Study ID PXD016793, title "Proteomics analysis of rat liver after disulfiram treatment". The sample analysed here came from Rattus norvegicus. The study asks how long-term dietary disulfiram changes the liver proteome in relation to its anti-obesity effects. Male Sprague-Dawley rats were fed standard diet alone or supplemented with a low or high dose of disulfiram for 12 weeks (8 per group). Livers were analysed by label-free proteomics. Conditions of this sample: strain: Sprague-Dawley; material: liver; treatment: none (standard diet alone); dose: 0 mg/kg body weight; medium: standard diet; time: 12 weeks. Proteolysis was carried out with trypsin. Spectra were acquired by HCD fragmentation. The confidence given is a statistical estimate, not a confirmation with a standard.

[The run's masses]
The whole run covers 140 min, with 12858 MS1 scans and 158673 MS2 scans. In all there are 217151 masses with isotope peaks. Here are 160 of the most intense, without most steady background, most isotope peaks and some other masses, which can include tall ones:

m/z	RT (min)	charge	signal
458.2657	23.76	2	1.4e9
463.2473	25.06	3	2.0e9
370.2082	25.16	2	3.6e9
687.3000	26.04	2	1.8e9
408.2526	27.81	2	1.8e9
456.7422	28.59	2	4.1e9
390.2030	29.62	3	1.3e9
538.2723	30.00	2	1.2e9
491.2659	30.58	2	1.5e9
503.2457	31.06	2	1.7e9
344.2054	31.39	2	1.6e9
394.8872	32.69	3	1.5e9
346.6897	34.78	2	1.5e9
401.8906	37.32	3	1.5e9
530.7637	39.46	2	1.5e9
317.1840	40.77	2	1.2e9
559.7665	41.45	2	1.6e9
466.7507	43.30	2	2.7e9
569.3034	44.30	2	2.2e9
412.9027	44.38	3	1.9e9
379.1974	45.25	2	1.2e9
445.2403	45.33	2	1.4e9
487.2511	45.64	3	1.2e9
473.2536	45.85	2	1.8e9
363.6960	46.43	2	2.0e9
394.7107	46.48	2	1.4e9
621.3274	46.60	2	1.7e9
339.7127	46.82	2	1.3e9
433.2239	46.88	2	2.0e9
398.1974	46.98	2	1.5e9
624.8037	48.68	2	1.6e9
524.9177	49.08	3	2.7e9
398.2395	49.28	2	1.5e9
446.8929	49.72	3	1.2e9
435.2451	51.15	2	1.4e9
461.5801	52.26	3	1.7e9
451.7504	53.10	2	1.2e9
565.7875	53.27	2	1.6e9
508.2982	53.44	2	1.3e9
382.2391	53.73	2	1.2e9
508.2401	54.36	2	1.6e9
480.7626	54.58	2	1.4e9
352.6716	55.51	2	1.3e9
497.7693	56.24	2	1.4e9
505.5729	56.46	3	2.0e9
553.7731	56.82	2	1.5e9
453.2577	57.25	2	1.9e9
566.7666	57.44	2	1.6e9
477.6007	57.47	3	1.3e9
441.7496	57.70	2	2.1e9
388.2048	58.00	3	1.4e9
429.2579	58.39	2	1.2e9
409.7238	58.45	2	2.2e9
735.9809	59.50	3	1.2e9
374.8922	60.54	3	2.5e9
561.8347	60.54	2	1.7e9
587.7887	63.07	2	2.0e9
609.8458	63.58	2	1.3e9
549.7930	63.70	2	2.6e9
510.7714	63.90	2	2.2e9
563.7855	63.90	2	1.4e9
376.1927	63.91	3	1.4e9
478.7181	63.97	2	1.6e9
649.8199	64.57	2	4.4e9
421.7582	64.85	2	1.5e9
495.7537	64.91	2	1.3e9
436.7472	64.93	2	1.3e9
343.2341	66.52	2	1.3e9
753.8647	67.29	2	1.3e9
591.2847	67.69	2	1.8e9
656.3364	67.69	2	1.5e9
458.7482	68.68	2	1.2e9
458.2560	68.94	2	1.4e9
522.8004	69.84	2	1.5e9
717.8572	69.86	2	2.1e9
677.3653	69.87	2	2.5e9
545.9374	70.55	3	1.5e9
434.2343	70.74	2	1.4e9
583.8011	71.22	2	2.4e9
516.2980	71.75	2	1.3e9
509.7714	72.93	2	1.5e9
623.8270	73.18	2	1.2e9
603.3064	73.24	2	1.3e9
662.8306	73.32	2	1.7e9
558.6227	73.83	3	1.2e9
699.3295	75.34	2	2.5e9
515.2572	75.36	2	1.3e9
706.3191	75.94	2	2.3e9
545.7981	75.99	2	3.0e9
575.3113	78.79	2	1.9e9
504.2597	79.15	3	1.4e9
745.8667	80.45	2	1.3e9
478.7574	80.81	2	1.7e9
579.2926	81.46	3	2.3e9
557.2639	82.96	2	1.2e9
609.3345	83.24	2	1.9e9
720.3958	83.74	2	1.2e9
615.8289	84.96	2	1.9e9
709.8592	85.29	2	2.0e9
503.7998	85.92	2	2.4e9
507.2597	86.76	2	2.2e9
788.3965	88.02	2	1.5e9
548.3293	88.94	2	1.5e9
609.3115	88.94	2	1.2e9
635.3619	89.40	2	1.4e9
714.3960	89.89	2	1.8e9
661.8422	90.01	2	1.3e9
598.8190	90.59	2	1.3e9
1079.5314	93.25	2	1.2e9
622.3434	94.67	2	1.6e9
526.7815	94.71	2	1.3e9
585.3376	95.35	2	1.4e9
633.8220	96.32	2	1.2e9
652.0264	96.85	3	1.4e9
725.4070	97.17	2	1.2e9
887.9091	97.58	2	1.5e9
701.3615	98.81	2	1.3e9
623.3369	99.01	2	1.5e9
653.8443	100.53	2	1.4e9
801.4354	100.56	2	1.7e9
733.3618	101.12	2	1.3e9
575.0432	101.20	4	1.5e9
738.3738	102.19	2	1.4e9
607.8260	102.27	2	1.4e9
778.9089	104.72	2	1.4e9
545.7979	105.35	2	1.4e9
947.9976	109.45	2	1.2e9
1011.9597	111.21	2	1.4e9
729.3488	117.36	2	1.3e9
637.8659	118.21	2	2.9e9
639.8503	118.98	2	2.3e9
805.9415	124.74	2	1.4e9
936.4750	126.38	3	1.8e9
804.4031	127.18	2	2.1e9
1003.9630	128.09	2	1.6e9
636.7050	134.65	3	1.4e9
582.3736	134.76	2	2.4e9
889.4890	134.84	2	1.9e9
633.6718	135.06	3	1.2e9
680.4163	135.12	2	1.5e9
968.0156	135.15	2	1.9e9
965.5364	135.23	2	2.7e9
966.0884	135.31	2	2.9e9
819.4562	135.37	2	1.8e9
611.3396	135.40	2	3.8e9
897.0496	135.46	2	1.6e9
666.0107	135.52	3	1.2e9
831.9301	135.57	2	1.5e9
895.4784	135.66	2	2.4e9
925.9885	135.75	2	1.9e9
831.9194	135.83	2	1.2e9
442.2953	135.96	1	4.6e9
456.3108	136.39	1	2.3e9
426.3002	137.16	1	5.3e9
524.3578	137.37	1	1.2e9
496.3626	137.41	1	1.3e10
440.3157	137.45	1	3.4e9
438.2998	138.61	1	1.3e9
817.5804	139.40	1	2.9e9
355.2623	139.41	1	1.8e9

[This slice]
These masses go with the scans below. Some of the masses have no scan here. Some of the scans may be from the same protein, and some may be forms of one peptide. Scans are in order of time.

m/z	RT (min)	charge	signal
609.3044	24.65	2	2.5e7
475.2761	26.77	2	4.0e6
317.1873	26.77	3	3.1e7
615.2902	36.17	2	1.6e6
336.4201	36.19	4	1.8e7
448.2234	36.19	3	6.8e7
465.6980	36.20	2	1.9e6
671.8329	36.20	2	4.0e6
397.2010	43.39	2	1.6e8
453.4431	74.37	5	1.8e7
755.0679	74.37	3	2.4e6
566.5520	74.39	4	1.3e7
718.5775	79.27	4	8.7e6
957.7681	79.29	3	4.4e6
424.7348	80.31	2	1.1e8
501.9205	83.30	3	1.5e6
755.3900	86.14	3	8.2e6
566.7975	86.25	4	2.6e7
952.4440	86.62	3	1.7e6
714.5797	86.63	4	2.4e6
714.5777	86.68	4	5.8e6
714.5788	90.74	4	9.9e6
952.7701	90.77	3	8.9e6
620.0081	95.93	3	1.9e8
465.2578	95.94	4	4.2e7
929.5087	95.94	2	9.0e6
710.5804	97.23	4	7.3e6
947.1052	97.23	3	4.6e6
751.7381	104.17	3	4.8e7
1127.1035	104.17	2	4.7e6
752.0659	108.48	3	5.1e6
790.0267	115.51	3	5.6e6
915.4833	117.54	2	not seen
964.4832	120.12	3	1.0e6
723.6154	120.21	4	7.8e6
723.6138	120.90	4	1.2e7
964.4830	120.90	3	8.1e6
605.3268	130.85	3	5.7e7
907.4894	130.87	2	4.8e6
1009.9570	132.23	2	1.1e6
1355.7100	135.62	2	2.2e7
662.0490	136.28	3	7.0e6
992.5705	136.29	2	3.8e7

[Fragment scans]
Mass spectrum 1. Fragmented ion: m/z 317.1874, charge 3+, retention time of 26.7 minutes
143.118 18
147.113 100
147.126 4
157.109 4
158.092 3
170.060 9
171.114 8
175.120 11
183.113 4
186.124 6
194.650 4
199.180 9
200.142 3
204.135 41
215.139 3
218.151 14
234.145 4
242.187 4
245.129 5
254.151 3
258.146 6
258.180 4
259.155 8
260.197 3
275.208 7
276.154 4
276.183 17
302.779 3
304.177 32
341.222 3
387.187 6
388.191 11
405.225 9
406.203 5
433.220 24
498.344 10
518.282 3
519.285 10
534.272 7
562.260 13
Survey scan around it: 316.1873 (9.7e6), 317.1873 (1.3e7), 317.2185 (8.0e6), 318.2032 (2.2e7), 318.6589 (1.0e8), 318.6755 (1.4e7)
Interpreted peaks:
147.11  y1
194.65  y3²⁺
242.19  internal LK
258.18  y2-NH3
275.21  y2
276.18  a2
304.18  b2
405.23  a3
433.22  b3
562.26  b4
Call: RFEELKK [98%]

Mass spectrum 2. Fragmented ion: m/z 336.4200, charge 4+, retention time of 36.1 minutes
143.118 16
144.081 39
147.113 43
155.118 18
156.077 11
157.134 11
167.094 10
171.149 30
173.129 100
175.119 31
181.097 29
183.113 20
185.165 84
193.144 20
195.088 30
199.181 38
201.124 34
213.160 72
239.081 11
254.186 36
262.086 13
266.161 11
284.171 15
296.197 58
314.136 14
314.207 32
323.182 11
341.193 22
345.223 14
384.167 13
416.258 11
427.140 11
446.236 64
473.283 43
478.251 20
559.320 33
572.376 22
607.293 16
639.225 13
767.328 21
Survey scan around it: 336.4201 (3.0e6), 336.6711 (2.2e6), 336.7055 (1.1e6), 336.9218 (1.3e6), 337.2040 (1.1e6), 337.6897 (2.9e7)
Interpreted peaks:
147.11  y1
185.17  a2
213.16  b2
266.16  y2-H2O
284.17  y2
296.20  b3-H2O
314.21  b3
323.18  y3-H2O
341.19  y3
384.17  y6²⁺
427.14  internal C[Carbamidomethyl]EH
478.25  y4
607.29  y5
767.33  y6
Call: LVTVYC[Carbamidomethyl]EHGHK [99%]

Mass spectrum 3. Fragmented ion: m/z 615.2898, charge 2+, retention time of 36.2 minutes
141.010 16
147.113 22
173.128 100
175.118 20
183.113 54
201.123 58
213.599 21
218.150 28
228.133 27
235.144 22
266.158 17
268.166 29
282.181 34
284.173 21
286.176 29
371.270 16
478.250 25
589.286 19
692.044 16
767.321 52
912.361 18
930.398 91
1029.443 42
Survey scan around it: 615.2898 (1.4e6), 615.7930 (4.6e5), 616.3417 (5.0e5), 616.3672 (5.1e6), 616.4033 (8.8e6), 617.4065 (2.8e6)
Compared with scan 2, this peptide measures about 113.09 Da lighter. The two peak together, so the shorter may have broken off the longer in the ion source. The peaks in common include scan 2's y1, y2, y4 and y6. Moved by the same mass: that scan's b3 to 201.12 (b2 here).
Interpreted peaks:
147.11  y1
173.13  a2
183.11  b2-H2O
201.12  b2
282.18  b3-H2O
284.17  y2
478.25  y4
589.29  y5-H2O
767.32  y6
912.36  y7-H2O
930.40  y7
1029.44  y8
Call: VTVYC[Carbamidomethyl]EHGHK [99%]

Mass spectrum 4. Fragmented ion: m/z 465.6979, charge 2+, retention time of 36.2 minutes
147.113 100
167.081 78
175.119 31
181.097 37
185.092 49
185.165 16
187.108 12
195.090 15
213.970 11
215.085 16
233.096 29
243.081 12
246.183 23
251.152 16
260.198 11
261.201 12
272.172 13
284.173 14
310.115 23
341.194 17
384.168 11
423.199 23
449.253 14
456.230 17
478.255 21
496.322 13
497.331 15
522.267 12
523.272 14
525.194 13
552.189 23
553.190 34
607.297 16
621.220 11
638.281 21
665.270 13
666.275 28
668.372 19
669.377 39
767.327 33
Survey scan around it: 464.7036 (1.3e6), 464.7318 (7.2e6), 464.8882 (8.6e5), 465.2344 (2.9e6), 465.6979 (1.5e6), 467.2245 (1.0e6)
Against scan 3, the neutral mass is about 299.18 Da lighter. The two peak together, so the shorter may have broken off the longer in the ion source. Shared peaks include scan 3's y1, y2, y4 and y6.
Interpreted peaks:
147.11  y1
284.17  y2
341.19  y3
384.17  y6²⁺
478.26  y4
607.30  y5
767.33  y6
Call: YC[Carbamidomethyl]EHGHK [99%]

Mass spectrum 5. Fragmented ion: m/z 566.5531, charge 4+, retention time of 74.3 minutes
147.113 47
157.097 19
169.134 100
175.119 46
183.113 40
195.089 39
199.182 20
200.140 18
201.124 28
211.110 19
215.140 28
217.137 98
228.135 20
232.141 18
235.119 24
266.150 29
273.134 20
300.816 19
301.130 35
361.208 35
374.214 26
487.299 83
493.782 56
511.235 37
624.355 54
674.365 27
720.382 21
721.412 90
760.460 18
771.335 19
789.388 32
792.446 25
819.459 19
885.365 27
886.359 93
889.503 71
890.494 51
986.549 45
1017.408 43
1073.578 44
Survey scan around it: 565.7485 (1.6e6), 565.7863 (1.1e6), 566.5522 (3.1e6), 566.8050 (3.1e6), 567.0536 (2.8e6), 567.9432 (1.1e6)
Interpreted peaks:
175.12  y1
195.09  internal GH
200.14  a2
211.11  b2-NH3
228.14  b2
235.12  internal PH
266.15  internal PPA
273.13  internal HY-CO
301.13  internal HY
361.21  y6²⁺
374.21  y3
487.30  y4
493.78  y9²⁺
624.36  y5
720.38  b7
721.41  y6
792.45  y7
819.46  b8
889.50  y8
890.49  b9
986.55  y9
1073.58  y10
Call: LNGHLANVAHYSPPAPHLQAR [99%]

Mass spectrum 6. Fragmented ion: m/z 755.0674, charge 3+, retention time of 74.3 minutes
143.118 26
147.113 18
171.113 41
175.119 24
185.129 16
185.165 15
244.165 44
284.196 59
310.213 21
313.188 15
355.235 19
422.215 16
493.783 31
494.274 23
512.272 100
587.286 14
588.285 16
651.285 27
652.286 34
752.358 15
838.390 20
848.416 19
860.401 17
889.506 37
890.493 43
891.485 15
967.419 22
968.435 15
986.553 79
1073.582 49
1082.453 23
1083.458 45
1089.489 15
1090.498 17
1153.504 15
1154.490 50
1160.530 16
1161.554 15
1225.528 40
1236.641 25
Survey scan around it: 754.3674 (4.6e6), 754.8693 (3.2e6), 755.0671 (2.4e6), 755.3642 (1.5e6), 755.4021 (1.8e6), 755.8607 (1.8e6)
Same neutral mass as scan 5, at another charge and at about the same time. Shared peaks include that scan's b9, y1, y8, y9, y9²⁺ and y10.
Interpreted peaks:
175.12  y1
313.19  internal LQA
422.22  b4
493.78  y9²⁺
587.29  b11-NH3²⁺
889.51  y8
890.49  b9
986.55  y9
1073.58  y10
1236.64  y11
Call: LNGHLANVAHYSPPAPHLQAR [90%]
Probably co-isolated: GILAADESVGTM[Oxidation]GNR (2+), giving b2 171.11, b3 284.20, b4 355.24, y6 651.29, b12 1161.55

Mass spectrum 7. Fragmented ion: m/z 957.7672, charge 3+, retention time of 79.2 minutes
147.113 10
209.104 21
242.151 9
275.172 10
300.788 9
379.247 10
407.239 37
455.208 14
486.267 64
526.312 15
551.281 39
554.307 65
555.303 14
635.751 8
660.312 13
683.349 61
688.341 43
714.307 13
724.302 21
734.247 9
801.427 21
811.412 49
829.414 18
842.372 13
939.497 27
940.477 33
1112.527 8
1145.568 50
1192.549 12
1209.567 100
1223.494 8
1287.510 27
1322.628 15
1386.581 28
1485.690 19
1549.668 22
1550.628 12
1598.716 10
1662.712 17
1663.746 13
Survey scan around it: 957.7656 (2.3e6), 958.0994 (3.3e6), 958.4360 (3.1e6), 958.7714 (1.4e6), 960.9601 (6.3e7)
Interpreted peaks:
147.11  y1
209.10  b2
275.17  y2
455.21  b4
486.27  y4
635.75  b11-NH3²⁺
714.31  b6
842.37  b7
1112.53  y9
1145.57  y10-CH4SO
1192.55  y10-NH3
1209.57  y10
1287.51  b11
1386.58  b12
1662.71  b14
Call: HAM[Oxidation]VVC[Carbamidomethyl]QNTDDVYIPLNHM[Oxidation]DPNQK [99%]

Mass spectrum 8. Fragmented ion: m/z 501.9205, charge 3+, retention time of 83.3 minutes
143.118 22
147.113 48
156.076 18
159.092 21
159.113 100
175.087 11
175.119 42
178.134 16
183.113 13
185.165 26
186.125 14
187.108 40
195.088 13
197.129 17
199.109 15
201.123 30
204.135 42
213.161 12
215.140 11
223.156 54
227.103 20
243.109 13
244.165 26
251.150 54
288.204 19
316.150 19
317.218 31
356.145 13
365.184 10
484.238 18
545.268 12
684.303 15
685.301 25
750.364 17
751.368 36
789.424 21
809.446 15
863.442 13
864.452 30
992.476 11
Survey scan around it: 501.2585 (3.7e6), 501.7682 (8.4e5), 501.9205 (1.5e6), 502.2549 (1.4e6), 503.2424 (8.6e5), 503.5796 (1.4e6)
Interpreted peaks:
156.08  y1
159.11  a2
187.11  b2
243.11  y2
316.15  b3
356.15  internal PEE
545.27  y9²⁺
863.44  y7
992.48  y8
Call: SVEVPEELQLHSH [99%]

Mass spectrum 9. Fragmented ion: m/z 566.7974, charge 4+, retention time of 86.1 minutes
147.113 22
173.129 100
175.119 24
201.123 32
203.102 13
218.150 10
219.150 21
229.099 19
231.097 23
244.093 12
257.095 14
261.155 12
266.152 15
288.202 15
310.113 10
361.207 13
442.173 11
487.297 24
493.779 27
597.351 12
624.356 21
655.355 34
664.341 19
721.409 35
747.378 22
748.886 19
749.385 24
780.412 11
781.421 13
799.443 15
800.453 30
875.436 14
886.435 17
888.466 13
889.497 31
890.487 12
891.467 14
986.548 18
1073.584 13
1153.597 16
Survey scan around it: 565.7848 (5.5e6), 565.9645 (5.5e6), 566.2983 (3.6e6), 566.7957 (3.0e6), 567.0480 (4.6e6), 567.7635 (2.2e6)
Against scan 5, the neutral mass is about 0.98 Da heavier. Recurring here: that scan's y4, y5, y6, y6²⁺, y8, y9, y9²⁺ and y10. Shifted by that mass: scan 5's b9 to 891.47.
Interpreted peaks:
175.12  y1
201.12  a2
266.15  internal PPA
310.11  internal N[Deamidated]GH
361.21  y6²⁺
487.30  y4
493.78  y9²⁺
624.36  y5
721.41  y6
889.50  y8
891.47  b9
986.55  y9
1073.58  y10
Call: LN[Deamidated]GHLANVAHYSPPAPHLQAR [65%]; LNGHLAN[Deamidated]VAHYSPPAPHLQAR [10%]

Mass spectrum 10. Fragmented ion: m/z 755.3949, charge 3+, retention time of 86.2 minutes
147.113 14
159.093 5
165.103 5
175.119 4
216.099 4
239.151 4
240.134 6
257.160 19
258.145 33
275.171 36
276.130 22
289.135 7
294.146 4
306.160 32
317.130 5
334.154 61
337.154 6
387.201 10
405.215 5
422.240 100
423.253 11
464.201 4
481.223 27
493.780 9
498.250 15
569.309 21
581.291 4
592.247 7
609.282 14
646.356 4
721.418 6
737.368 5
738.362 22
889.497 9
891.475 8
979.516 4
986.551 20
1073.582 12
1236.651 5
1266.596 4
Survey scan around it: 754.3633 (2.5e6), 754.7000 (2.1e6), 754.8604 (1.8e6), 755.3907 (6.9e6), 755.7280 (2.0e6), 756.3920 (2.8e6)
Against scan 5, this peptide measures about 0.98 Da heavier. Shared peaks include scan 5's y1, y6, y8, y9, y9²⁺ and y10. Shifted by that mass: scan 5's b9 to 891.48.
Interpreted peaks:
175.12  y1
258.15  a3
493.78  y9²⁺
721.42  y6
889.50  y8
891.48  b9
986.55  y9
1073.58  y10
1236.65  y11
Call: LN[Deamidated]GHLANVAHYSPPAPHLQAR [75%]; LNGHLAN[Deamidated]VAHYSPPAPHLQAR [5%]

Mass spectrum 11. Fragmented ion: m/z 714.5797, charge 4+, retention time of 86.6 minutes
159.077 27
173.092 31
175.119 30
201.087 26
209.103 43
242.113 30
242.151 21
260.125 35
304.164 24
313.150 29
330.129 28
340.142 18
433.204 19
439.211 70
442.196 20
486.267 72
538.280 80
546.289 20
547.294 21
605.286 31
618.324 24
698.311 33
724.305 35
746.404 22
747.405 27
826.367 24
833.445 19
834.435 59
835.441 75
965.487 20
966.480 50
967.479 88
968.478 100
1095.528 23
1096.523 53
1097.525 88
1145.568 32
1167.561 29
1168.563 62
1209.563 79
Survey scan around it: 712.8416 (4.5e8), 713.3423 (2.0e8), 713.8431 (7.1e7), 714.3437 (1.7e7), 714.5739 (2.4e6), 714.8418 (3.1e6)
Relative to scan 7, the neutral mass is about 15.99 Da lighter. Shared peaks include that scan's b2, y4 and y10. Moved by the same mass: that scan's b4 to 439.21, b6 to 698.31, b7 to 826.37.
Interpreted peaks:
209.10  b2
330.13  internal DDV
340.14  b3
439.21  b4
486.27  y4
538.28  b5
605.29  y10²⁺
698.31  b6
724.31  internal PLNHM[Oxidation]D
826.37  b7
1145.57  y10-CH4SO
1209.56  y10
Call: HAMVVC[Carbamidomethyl]QNTDDVYIPLNHM[Oxidation]DPNQK [90%]

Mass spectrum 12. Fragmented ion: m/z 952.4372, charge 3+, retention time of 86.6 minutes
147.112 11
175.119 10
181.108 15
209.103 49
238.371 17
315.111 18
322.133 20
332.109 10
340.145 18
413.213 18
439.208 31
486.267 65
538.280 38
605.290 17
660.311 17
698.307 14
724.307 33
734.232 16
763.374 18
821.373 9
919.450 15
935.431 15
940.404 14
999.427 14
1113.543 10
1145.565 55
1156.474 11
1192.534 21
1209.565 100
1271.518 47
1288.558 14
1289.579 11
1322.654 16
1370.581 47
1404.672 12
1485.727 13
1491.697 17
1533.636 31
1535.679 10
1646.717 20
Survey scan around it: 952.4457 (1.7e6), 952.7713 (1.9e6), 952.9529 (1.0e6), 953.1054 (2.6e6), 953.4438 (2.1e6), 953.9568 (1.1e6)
Same neutral mass as scan 11, in a different charge state and at about the same time. Shared peaks include scan 11's b2, b3, b4, b5, b6, y4, y10 and y10²⁺.
Interpreted peaks:
147.11  y1
181.11  a2
209.10  b2
322.13  b3-H2O
332.11  internal TDD
340.15  b3
439.21  b4
486.27  y4
538.28  b5
605.29  y10²⁺
698.31  b6
724.31  internal PLNHM[Oxidation]D
935.43  y8-CH4SO
940.40  b8
999.43  y8
1145.57  y10-CH4SO
1156.47  b10
1192.53  y10-NH3
1209.57  y10
1271.52  b11
1322.65  y11
1370.58  b12
1485.73  y12
1533.64  b13
1646.72  b14
Call: HAMVVC[Carbamidomethyl]QNTDDVYIPLNHM[Oxidation]DPNQK [99%]

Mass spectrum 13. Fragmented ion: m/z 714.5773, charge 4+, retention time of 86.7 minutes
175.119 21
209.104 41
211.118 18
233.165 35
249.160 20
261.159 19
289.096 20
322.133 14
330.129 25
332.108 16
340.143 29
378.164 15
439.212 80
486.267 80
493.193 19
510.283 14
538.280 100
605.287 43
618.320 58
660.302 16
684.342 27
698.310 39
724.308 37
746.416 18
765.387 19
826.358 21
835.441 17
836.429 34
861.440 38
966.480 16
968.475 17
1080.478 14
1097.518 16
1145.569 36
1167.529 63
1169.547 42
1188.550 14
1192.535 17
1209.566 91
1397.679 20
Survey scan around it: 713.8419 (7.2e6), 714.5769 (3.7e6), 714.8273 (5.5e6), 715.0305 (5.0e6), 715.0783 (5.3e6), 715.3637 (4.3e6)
Same precursor as scan 11 and at about the same time. Recurring here: scan 11's b2, b3, b4, b5, b6, y4, y10 and y10²⁺.
Interpreted peaks:
209.10  b2
289.10  internal C[Carbamidomethyl]Q
322.13  b3-H2O
330.13  internal DDV
332.11  internal TDD
340.14  b3
378.16  internal DVY
439.21  b4
486.27  y4
493.19  internal DDVY
510.28  a5
538.28  b5
605.29  y10²⁺
698.31  b6
724.31  internal PLNHM[Oxidation]D
1145.57  y10-CH4SO
1192.54  y10-NH3
1209.57  y10
Call: HAMVVC[Carbamidomethyl]QNTDDVYIPLNHM[Oxidation]DPNQK [90%]
Probably co-isolated: ARPFPDGLAEDIDKGEVSAR (3+), giving y1 175.12, y6 618.32, b6 684.34, y7 746.42, y8 861.44

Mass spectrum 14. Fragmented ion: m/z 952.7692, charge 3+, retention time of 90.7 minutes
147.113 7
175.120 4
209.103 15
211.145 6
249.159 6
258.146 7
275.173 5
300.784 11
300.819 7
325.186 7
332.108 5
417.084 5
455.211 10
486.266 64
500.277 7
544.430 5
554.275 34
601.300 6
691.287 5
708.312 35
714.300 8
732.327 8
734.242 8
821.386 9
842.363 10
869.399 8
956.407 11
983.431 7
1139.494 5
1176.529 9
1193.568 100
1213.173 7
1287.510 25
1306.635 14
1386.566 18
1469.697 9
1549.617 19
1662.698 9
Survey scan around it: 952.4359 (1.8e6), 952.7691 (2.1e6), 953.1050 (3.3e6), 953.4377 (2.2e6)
Interpreted peaks:
147.11  y1
209.10  b2
211.15  internal IP
258.15  y2-NH3
275.17  y2
325.19  internal PLN
332.11  internal TDD
455.21  b4
486.27  y4
554.28  b5
601.30  y5
708.31  internal PLNHMD
714.30  b6
732.33  y6
842.36  b7
869.40  y7
956.41  b8
983.43  y8
1176.53  y10-NH3
1193.57  y10
1287.51  b11
1306.64  y11
1386.57  b12
1469.70  y12
1549.62  b13
1662.70  b14
Call: HAM[Oxidation]VVC[Carbamidomethyl]QNTDDVYIPLNHMDPNQK at M+1 [99%]

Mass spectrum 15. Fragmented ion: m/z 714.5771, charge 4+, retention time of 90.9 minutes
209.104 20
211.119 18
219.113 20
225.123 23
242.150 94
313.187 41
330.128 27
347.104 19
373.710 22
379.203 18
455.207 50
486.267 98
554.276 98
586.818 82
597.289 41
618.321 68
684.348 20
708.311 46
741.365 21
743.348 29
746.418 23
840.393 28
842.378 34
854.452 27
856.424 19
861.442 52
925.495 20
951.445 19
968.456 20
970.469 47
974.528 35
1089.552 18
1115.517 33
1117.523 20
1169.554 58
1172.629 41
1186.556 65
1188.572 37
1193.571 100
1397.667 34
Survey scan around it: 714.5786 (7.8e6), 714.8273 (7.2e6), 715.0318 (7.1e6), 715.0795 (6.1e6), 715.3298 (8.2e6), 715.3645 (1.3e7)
Compared with scan 7, this peptide measures about 16.00 Da lighter. The peaks in common include that scan's b2, b4 and y4. Moved by the same mass: scan 7's y10 to 1193.57.
Interpreted peaks:
209.10  b2
330.13  internal DDV
455.21  b4
486.27  y4
554.28  b5
597.29  y10²⁺
708.31  internal PLNHMD
1193.57  y10
Call: HAM[Oxidation]VVC[Carbamidomethyl]QNTDDVYIPLNHMDPNQK [90%]
Probably co-isolated: ARPFPDGLAEDIDKGEVSAR (3+), giving y6 618.32, b6 684.35, b7 741.37, y7 746.42, b8 854.45, y8 861.44, b9 925.50, y9 974.53, y10 1089.55, b11 1169.55, b13 1397.67

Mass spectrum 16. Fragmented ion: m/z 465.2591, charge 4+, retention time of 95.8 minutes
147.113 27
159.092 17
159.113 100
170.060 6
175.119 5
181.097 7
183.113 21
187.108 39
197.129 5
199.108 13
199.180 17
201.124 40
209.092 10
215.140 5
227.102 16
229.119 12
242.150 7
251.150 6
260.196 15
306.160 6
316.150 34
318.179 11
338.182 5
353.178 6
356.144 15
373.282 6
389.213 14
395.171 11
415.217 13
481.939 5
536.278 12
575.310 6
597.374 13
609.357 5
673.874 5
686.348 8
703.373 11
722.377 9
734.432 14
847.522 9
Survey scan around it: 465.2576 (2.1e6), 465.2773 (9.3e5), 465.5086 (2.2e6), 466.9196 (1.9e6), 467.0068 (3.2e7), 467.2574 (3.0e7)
Against scan 8, the neutral mass is about 354.27 Da heavier. The peaks in common include that scan's b2 and b3. Moved by the same mass: scan 8's y2 to 597.37 (y5 here).
Interpreted peaks:
147.11  y1
159.11  a2
187.11  b2
197.13  internal VP
199.11  internal PE-CO
201.12  internal VE-CO
209.09  internal PE-H2O
227.10  internal PE
229.12  internal VE
242.15  internal LQ
251.15  internal LH
260.20  y2
316.15  b3
338.18  internal LHS
356.14  internal PEE
373.28  y3
415.22  b4
481.94  y12³⁺
597.37  y5
609.36  y10²⁺
673.87  y11²⁺
734.43  y6
847.52  y7
Call: SVEVPEELQLHSHLLK [99%]

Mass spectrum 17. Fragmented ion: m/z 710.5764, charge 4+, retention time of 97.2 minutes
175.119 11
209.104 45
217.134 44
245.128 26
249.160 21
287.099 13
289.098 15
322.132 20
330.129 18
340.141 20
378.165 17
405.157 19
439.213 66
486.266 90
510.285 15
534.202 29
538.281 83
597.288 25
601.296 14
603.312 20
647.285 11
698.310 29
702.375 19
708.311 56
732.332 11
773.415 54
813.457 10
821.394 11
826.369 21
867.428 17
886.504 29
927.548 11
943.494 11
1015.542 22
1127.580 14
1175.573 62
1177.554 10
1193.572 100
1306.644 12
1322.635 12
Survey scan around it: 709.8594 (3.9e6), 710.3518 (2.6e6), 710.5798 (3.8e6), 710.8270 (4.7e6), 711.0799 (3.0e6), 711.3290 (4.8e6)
Relative to scan 15, the neutral mass is about 16.00 Da lighter. Shared peaks include scan 15's b2, y4, y10 and y10²⁺. Moved by the same mass: that scan's b4 to 439.21, b5 to 538.28.
Interpreted peaks:
209.10  b2
289.10  internal C[Carbamidomethyl]Q
322.13  b3-H2O
330.13  internal DDV
340.14  b3
378.17  internal DVY
439.21  b4
486.27  y4
510.29  a5
538.28  b5
597.29  y10²⁺
601.30  y5
698.31  b6
708.31  internal PLNHMD
732.33  y6
826.37  b7
1175.57  y10-H2O
1193.57  y10
1306.64  y11
Call: HAMVVC[Carbamidomethyl]QNTDDVYIPLNHMDPNQK [90%]

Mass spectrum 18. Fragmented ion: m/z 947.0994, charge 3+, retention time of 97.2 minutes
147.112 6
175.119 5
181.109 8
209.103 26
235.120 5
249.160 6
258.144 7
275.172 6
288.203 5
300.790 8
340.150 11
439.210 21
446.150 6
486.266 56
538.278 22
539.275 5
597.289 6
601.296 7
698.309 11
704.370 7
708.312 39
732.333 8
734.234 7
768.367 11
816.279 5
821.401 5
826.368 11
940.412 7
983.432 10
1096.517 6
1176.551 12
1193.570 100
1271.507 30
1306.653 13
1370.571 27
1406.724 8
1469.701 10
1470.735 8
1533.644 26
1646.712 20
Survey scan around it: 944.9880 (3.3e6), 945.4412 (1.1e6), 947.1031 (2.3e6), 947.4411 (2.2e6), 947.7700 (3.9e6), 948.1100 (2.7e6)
The same neutral mass as scan 17, in a different charge state and at about the same time. Shared peaks include scan 17's b6, b7, y4, y5, y6, y10, y10²⁺ and y11.
Interpreted peaks:
147.11  y1
181.11  a2
209.10  b2
235.12  y4-NH3²⁺
258.14  y2-NH3
275.17  y2
439.21  b4
446.15  internal NTDD
486.27  y4
538.28  b5
597.29  y10²⁺
601.30  y5
698.31  b6
708.31  internal PLNHMD
732.33  y6
826.37  b7
940.41  b8
983.43  y8
1096.52  y9
1176.55  y10-NH3
1193.57  y10
1271.51  b11
1306.65  y11
1370.57  b12
1469.70  y12
1533.64  b13
1646.71  b14
Call: HAMVVC[Carbamidomethyl]QNTDDVYIPLNHMDPNQK [90%]

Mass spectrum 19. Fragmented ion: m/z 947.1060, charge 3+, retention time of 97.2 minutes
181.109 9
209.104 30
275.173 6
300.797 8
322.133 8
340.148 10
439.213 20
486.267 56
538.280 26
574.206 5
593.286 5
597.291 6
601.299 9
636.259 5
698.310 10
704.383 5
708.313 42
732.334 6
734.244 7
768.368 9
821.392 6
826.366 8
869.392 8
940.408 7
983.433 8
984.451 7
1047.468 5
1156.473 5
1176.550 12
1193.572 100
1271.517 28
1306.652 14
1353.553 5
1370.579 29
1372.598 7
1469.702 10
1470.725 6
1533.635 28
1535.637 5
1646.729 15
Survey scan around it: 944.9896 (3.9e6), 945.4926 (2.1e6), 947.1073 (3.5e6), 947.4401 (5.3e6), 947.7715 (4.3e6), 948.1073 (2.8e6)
The same neutral mass as scan 17, at another charge and at about the same time. Recurring here: scan 17's b6, b7, y4, y5, y6, y10, y10²⁺ and y11.
Interpreted peaks:
181.11  a2
209.10  b2
275.17  y2
322.13  b3-H2O
340.15  b3
439.21  b4
486.27  y4
538.28  b5
593.29  internal PLNHM
597.29  y10²⁺
601.30  y5
636.26  b11²⁺
698.31  b6
708.31  internal PLNHMD
732.33  y6
826.37  b7
869.39  y7
940.41  b8
983.43  y8
1156.47  b10
1176.55  y10-NH3
1193.57  y10
1271.52  b11
1306.65  y11
1353.55  b12-NH3
1370.58  b12
1469.70  y12
1533.64  b13
1646.73  b14
Call: HAMVVC[Carbamidomethyl]QNTDDVYIPLNHMDPNQK [99%]

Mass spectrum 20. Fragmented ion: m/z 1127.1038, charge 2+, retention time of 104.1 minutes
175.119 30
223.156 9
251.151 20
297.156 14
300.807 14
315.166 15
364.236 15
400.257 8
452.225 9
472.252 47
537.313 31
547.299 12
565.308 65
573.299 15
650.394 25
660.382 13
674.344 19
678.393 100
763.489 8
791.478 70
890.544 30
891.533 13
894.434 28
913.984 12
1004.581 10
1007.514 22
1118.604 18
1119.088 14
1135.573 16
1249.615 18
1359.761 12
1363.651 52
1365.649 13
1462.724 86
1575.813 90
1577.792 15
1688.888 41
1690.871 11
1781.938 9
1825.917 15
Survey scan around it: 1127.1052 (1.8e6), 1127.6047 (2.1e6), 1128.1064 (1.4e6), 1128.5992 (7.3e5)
Interpreted peaks:
175.12  y1
223.16  internal IH-CO
251.15  internal IH
297.16  b4-H2O
315.17  b4
364.24  internal IHL
472.25  y4
537.31  a6
547.30  b6-H2O
565.31  b6
573.30  y5
650.39  a7
660.38  b7-H2O
674.34  y6
678.39  b7
791.48  b8
890.54  b9
894.43  y8
1004.58  b10
1007.51  y9
1135.57  y10
1249.62  y11
1359.76  b13
1363.65  y12
1462.72  y13
1575.81  y14
1688.89  y15
1781.94  b17
Call: IGGSIHLIVNNQLGYTTPAER [99%]

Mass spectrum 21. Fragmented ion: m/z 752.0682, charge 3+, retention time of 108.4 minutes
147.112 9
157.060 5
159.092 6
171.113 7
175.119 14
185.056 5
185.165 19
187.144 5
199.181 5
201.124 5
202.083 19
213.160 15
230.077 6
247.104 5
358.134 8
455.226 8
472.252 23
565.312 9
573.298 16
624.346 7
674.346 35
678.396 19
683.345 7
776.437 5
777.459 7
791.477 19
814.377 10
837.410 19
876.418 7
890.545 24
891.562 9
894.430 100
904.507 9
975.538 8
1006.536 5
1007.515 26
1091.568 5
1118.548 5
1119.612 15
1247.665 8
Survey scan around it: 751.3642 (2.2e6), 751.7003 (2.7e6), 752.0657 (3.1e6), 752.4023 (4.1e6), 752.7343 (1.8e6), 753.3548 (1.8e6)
Against scan 20, the neutral mass is about 0.99 Da heavier. The peaks in common include that scan's b8, b9, y1, y4, y5, y6, y8 and y9.
Interpreted peaks:
171.11  b2
175.12  y1
185.17  internal IV-CO
201.12  internal SI
202.08  internal GGS
213.16  internal IV
230.08  internal NN[Deamidated]
358.13  internal NN[Deamidated]Q
455.23  y4-NH3
472.25  y4
565.31  b6
573.30  y5
624.35  b12²⁺
674.35  y6
678.40  b7
791.48  b8
837.41  y7
876.42  y8-H2O
890.55  b9
894.43  y8
1007.52  y9
1118.55  y10-NH3
1119.61  b11
1247.67  b12
Call: IGGSIHLIVNN[Deamidated]QLGYTTPAER [60%]; IGGSIHLIVN[Deamidated]NQLGYTTPAER [35%]

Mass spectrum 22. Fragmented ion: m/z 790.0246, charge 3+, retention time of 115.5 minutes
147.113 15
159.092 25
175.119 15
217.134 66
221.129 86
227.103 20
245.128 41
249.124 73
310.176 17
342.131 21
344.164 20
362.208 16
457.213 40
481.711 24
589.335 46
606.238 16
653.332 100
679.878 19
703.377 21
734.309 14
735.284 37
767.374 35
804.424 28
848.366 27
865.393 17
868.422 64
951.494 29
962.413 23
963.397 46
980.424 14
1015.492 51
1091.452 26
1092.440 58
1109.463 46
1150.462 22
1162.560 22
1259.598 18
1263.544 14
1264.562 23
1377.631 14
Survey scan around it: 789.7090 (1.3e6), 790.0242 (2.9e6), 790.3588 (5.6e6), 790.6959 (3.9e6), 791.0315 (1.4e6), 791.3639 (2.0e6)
Interpreted peaks:
147.11  y1
159.09  immonium W
217.13  internal PF-CO
221.13  internal FT-CO
227.10  internal EP
245.13  internal PF
249.12  internal FT
310.18  y2
342.13  internal DEP
344.16  internal PVM[Oxidation]
457.21  y3
481.71  b8-H2O²⁺
589.34  y5-CH4SO
606.24  b5-NH3
653.33  y5
703.38  y6-CH4SO
735.28  b6-NH3
767.37  y6
804.42  y7-CH4SO
848.37  b7-NH3
865.39  b7
868.42  y7
951.49  y8-CH4SO
962.41  b8-H2O
963.40  b8-NH3
980.42  b8
1015.49  y8
1091.45  b9-H2O
1092.44  b9-NH3
1109.46  b9
1162.56  y9
Call: QWGHNELDEPFFTNPVM[Oxidation]YK [90%]

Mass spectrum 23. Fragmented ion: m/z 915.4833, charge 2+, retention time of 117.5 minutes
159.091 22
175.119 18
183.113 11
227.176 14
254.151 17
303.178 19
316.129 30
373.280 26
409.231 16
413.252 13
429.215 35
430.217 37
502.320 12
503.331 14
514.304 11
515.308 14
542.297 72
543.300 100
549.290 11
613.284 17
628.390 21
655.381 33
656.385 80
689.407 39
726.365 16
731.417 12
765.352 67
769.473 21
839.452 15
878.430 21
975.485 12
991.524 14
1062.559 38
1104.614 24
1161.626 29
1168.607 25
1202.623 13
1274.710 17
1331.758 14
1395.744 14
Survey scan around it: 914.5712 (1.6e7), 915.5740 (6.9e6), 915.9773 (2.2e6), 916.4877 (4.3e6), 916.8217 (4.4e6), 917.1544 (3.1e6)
Interpreted peaks:
175.12  y1
183.11  b2-H2O
254.15  b3-H2O
409.23  y3
549.29  y5-CH4SO
613.28  y5
726.37  y6
839.45  y7
878.43  b9
991.52  b10
1104.61  b11
1168.61  y10
1274.71  b13
1395.74  y13
Call: LSAYGGITDIIIGM[Oxidation]PHR [99%]

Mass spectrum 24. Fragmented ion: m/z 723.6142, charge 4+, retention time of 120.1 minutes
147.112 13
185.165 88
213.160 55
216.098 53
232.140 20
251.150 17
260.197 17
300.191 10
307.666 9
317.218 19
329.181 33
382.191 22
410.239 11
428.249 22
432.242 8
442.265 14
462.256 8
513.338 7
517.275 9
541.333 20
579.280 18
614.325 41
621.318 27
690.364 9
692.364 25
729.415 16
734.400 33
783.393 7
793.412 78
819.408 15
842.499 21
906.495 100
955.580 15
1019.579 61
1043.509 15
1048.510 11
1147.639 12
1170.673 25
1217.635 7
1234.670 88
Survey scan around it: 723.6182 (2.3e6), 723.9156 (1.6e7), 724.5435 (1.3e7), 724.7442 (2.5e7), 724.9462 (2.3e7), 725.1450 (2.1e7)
Interpreted peaks:
147.11  y1
260.20  y2
462.26  y4
690.36  y6
783.39  b15-H2O²⁺
819.41  y7
1048.51  y9
Call: KSIPDTYAEHLIASGLM[Oxidation]TQEEVSDIK [60%]

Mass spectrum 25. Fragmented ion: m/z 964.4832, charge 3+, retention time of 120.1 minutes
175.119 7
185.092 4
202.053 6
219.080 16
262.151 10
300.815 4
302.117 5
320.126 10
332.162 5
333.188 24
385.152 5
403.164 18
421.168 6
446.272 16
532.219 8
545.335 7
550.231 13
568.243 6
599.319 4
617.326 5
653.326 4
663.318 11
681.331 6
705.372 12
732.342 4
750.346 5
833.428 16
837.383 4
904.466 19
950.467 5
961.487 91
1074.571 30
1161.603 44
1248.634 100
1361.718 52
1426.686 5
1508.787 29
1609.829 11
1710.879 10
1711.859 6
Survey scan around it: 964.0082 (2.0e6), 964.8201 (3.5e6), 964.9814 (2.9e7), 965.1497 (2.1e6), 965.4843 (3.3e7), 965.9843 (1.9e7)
Interpreted peaks:
262.15  b5-H2O²⁺
1508.79  b14-H2O
Call: KSIPDTYAEHLIASGLM[Oxidation]TQEEVSDIK [45%]; MSSVC[Carbamidomethyl]C[Carbamidomethyl]VLVLRPRLC[Carbamidomethyl]AQAC[Carbamidomethyl]SPRNR at M+1 [20%]

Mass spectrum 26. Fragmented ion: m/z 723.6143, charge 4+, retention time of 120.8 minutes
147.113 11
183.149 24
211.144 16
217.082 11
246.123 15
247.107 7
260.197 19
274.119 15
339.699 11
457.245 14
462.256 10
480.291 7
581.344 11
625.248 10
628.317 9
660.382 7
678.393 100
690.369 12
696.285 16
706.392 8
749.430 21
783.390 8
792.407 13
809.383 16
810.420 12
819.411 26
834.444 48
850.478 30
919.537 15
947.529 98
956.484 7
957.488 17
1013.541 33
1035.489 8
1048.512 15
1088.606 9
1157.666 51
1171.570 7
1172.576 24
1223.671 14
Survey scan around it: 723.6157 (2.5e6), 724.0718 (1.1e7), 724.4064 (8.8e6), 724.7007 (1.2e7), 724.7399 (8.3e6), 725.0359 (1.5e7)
Interpreted peaks:
147.11  y1
260.20  y2
462.26  y4
628.32  b11²⁺
690.37  y6
792.41  b15²⁺
819.41  y7
1048.51  y9
Call: KSIPDTYAEHLIASGLM[Oxidation]TQEEVSDIK [90%]

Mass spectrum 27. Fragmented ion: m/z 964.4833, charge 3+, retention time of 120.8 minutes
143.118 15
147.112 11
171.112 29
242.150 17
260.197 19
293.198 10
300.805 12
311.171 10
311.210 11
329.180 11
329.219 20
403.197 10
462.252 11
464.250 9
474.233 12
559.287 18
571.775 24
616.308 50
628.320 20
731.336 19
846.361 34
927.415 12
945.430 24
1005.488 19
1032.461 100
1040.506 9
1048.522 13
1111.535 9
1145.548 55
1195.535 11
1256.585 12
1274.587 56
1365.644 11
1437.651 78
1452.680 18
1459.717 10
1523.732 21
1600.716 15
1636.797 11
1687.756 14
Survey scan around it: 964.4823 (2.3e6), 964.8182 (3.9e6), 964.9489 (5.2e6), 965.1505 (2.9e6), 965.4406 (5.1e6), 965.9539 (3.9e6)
The same neutral mass as scan 26, in a different charge state and at about the same time. Shared peaks include scan 26's b11²⁺, y1, y2, y4 and y9.
Interpreted peaks:
147.11  y1
260.20  y2
311.21  b3-H2O
329.22  b3
462.25  y4
474.23  y8²⁺
571.78  b10²⁺
628.32  b11²⁺
1005.49  b9
1048.52  y9
1195.54  y10
1365.64  y12
1452.68  y13
1459.72  y14-CH4SO
1523.73  y14
1636.80  y15
Call: KSIPDTYAEHLIASGLM[Oxidation]TQEEVSDIK [99%]
Probably co-isolated: GLASYYEISVDDGPWEK (2+), giving b2 171.11, b3 242.15, b4 329.18, y4 559.29, y5 616.31, y6 731.34, y7 846.36, y8 945.43, y9 1032.46, y10 1145.55, y11 1274.59, y12 1437.65, y13 1600.72

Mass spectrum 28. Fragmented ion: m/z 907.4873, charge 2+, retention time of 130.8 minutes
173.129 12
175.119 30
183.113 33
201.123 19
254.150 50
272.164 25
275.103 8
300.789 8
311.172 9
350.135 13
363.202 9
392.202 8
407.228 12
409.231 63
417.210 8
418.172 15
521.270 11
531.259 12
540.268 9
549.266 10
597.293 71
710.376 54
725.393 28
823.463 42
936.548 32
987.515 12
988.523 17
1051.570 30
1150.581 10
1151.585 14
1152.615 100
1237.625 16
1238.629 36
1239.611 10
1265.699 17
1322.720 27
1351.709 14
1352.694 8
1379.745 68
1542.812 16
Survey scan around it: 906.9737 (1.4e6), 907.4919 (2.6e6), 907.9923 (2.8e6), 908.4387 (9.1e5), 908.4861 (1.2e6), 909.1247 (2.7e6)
Compared with scan 23, this peptide measures about 15.99 Da lighter. Shared peaks include scan 23's y1 and y3. Moved by the same mass: that scan's y5 to 597.29, y6 to 710.38, y7 to 823.46, y10 to 1152.62, y13 to 1379.75.
Interpreted peaks:
173.13  a2
175.12  y1
183.11  b2-H2O
201.12  b2
254.15  b3-H2O
272.16  b3
392.20  y3-NH3
409.23  y3
417.21  b4-H2O
521.27  a6
531.26  b6-H2O
540.27  y4
549.27  b6
597.29  y5
710.38  y6
823.46  y7
936.55  y8
1051.57  y9
1152.62  y10
1265.70  y11
1322.72  y12
1379.75  y13
1542.81  y14
Call: LSAYGGITDIIIGMPHR [99%]

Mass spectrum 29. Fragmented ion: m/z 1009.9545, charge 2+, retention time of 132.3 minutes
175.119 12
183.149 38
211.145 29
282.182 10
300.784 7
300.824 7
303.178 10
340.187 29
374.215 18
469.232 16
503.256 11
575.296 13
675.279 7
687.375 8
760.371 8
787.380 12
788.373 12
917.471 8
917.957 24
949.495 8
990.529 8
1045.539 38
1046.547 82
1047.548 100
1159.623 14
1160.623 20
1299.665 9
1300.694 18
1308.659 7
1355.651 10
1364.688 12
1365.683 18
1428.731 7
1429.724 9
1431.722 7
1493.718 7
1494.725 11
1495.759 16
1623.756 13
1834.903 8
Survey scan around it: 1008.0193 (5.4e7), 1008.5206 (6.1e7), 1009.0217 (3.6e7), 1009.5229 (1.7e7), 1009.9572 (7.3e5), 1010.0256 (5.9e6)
Interpreted peaks:
990.53  y8
1355.65  y11
Call: YGGEGAESMM[Oxidation]GFFHELLK [35%]; YGGEGAESM[Oxidation]MGFFHELLK [25%]

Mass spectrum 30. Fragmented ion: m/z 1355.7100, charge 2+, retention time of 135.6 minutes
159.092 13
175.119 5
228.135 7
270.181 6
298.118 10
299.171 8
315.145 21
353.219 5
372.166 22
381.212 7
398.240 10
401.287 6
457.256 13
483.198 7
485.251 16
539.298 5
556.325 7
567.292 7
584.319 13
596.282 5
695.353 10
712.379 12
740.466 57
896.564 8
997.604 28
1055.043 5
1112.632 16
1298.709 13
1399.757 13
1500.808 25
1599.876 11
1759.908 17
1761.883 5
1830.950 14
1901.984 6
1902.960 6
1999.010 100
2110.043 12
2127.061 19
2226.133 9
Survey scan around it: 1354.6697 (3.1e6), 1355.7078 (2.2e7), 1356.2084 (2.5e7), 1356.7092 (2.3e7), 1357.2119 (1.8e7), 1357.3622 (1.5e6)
Interpreted peaks:
159.09  immonium W
175.12  y1
228.14  internal VQ
270.18  internal GLV
298.12  b2-NH3
299.17  internal QGL
315.15  b2
372.17  b3
398.24  internal QGLV
401.29  y3
457.26  a4
485.25  b4
556.33  a5
567.29  b5-NH3
584.32  b5
695.35  b6-NH3
712.38  b6
740.47  y6
896.56  y8
997.60  y9
1055.04  y19-H2O²⁺
1112.63  y10
1298.71  y11
1399.76  y12
1500.81  y13
1599.88  y14
1759.91  y15
1830.95  y16
1901.98  y17
Call: WQGLVQPAAC[Carbamidomethyl]VTTWDTGVPLELLR [99%]

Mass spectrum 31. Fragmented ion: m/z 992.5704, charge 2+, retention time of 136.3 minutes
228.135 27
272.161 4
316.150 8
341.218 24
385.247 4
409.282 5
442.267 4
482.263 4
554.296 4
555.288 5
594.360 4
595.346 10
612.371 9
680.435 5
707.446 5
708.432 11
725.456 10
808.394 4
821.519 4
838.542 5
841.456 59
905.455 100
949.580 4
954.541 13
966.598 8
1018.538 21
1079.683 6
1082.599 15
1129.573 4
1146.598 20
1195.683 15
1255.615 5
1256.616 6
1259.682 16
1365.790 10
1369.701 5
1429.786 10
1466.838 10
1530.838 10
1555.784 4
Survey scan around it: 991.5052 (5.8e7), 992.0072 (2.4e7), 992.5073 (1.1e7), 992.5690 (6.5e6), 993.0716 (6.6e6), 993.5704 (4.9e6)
Interpreted peaks:
228.14  b2
272.16  internal LTG
341.22  b3
385.25  internal LLTG
442.27  internal NLLT
594.36  b6-H2O
595.35  b6-NH3
612.37  b6
707.45  b7-H2O
708.43  b7-NH3
725.46  b7
821.52  b8-NH3
838.54  b8
841.46  y7-CH4SO
905.46  y7
949.58  b9-NH3
954.54  y8-CH4SO
966.60  b9
1018.54  y8
1079.68  b10
1082.60  y9-CH4SO
1129.57  y9-NH3
1146.60  y9
1195.68  y10-CH4SO
1259.68  y10
1365.79  y12-CH4SO
1429.79  y12
1466.84  y13-CH4SO
1530.84  y13
Call: LNLLTGLLQLPPELM[Oxidation]FR [99%]

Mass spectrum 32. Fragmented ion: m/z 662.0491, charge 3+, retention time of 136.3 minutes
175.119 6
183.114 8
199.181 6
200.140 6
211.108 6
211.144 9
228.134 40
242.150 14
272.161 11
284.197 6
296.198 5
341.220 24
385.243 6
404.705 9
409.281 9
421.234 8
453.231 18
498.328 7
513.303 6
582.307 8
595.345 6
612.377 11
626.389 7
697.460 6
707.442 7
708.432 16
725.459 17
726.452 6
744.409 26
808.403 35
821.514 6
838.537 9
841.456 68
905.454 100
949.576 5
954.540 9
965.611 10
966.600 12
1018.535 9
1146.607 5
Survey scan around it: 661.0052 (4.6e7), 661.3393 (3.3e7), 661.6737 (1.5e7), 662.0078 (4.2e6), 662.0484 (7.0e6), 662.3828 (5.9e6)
Same neutral mass as scan 31, in a different charge state and at about the same time. Recurring here: that scan's b3, b6, b7, b8, b9, y7, y8 and y9.
Interpreted peaks:
175.12  y1
200.14  a2
211.11  b2-NH3
211.14  internal LP
228.13  b2
242.15  internal LQ
272.16  internal LTG
284.20  internal GLL
341.22  b3
385.24  internal LLTG
404.71  y6²⁺
421.23  y7-CH4SO²⁺
453.23  y7²⁺
582.31  y4
595.35  b6-NH3
612.38  b6
697.46  a7
707.44  b7-H2O
708.43  b7-NH3
725.46  b7
744.41  y6-CH4SO
808.40  y6
821.51  b8-NH3
838.54  b8
841.46  y7-CH4SO
905.45  y7
949.58  b9-NH3
954.54  y8-CH4SO
966.60  b9
1018.54  y8
1146.61  y9
Call: LNLLTGLLQLPPELM[Oxidation]FR [99%]

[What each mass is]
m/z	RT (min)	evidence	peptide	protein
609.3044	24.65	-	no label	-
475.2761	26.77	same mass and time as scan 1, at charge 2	RFEELKK	Dhtkd1 (or a close relative)
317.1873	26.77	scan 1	RFEELKK	Dhtkd1 (or a close relative)
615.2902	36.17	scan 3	VTVYC[Carbamidomethyl]EHGHK	Dhtkd1
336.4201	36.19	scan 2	LVTVYC[Carbamidomethyl]EHGHK	Dhtkd1
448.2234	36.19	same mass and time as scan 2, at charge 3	LVTVYC[Carbamidomethyl]EHGHK	Dhtkd1
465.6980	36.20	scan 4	YC[Carbamidomethyl]EHGHK	Dhtkd1
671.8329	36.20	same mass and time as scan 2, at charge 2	LVTVYC[Carbamidomethyl]EHGHK	Dhtkd1
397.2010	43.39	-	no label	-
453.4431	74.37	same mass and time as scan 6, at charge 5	LNGHLANVAHYSPPAPHLQAR	Dhtkd1
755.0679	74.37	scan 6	LNGHLANVAHYSPPAPHLQAR	Dhtkd1
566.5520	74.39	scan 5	LNGHLANVAHYSPPAPHLQAR	Dhtkd1
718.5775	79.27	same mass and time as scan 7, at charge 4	HAM[Oxidation]VVC[Carbamidomethyl]QNTDDVYIPLNHM[Oxidation]DPNQK	Dhtkd1
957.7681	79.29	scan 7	HAM[Oxidation]VVC[Carbamidomethyl]QNTDDVYIPLNHM[Oxidation]DPNQK	Dhtkd1
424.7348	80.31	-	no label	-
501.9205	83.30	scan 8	SVEVPEELQLHSH	Dhtkd1
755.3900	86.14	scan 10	LN[Deamidated]GHLANVAHYSPPAPHLQAR (uncertain)	Dhtkd1, if the peptide is right
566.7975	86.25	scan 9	LN[Deamidated]GHLANVAHYSPPAPHLQAR (uncertain)	Dhtkd1, if the peptide is right
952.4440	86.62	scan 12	HAMVVC[Carbamidomethyl]QNTDDVYIPLNHM[Oxidation]DPNQK	Dhtkd1
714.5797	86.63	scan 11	HAMVVC[Carbamidomethyl]QNTDDVYIPLNHM[Oxidation]DPNQK	Dhtkd1
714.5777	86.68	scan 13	HAMVVC[Carbamidomethyl]QNTDDVYIPLNHM[Oxidation]DPNQK	Dhtkd1
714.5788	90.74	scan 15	HAM[Oxidation]VVC[Carbamidomethyl]QNTDDVYIPLNHMDPNQK	Dhtkd1
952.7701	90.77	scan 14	HAM[Oxidation]VVC[Carbamidomethyl]QNTDDVYIPLNHMDPNQK at M+1	Dhtkd1
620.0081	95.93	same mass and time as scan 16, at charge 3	SVEVPEELQLHSHLLK	Dhtkd1
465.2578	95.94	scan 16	SVEVPEELQLHSHLLK	Dhtkd1
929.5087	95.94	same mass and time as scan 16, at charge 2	SVEVPEELQLHSHLLK	Dhtkd1
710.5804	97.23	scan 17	HAMVVC[Carbamidomethyl]QNTDDVYIPLNHMDPNQK	Dhtkd1
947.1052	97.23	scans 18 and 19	HAMVVC[Carbamidomethyl]QNTDDVYIPLNHMDPNQK	Dhtkd1
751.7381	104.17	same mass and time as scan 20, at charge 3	IGGSIHLIVNNQLGYTTPAER	Dhtkd1
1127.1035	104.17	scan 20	IGGSIHLIVNNQLGYTTPAER	Dhtkd1
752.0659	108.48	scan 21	IGGSIHLIVNN[Deamidated]QLGYTTPAER (site uncertain)	Dhtkd1
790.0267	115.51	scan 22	QWGHNELDEPFFTNPVM[Oxidation]YK	Dhtkd1
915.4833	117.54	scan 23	LSAYGGITDIIIGM[Oxidation]PHR	Dhtkd1
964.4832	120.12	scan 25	KSIPDTYAEHLIASGLM[Oxidation]TQEEVSDIK (only a guess)	Dhtkd1, if the peptide is right
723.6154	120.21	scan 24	KSIPDTYAEHLIASGLM[Oxidation]TQEEVSDIK (uncertain)	Dhtkd1, if the peptide is right
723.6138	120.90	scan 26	KSIPDTYAEHLIASGLM[Oxidation]TQEEVSDIK	Dhtkd1
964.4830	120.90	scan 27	KSIPDTYAEHLIASGLM[Oxidation]TQEEVSDIK	Dhtkd1
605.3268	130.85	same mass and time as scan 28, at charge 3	LSAYGGITDIIIGMPHR	Dhtkd1
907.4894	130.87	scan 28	LSAYGGITDIIIGMPHR	Dhtkd1
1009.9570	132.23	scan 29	YGGEGAESMM[Oxidation]GFFHELLK (only a guess)	Dhtkd1, if the peptide is right
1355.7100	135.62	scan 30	WQGLVQPAAC[Carbamidomethyl]VTTWDTGVPLELLR	Dhtkd1
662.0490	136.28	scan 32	LNLLTGLLQLPPELM[Oxidation]FR	Dhtkd1
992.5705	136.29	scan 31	LNLLTGLLQLPPELM[Oxidation]FR	Dhtkd1

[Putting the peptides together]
- Scans 1, 2, 3, 4, 5, 6, 7, 8, 11, 12, 13, 14, 15, 16, 17, 18, 19, 20, 21, 22, 23, 26, 27, 28, 30, 31 and 32: 14 peptides of 2-oxoadipate dehydrogenase complex component E1 (Dhtkd1, Q4KLP0). These scans cover residues 59-69, 149-155, 208-224, 227-243, 356-376, 432-450, 456-481, 488-532, 538-553 and 605-628 of its 920 residues. 1 of the peptides could also come from a close relative. Scans 9, 10, 24, 25 and 29 may belong here too.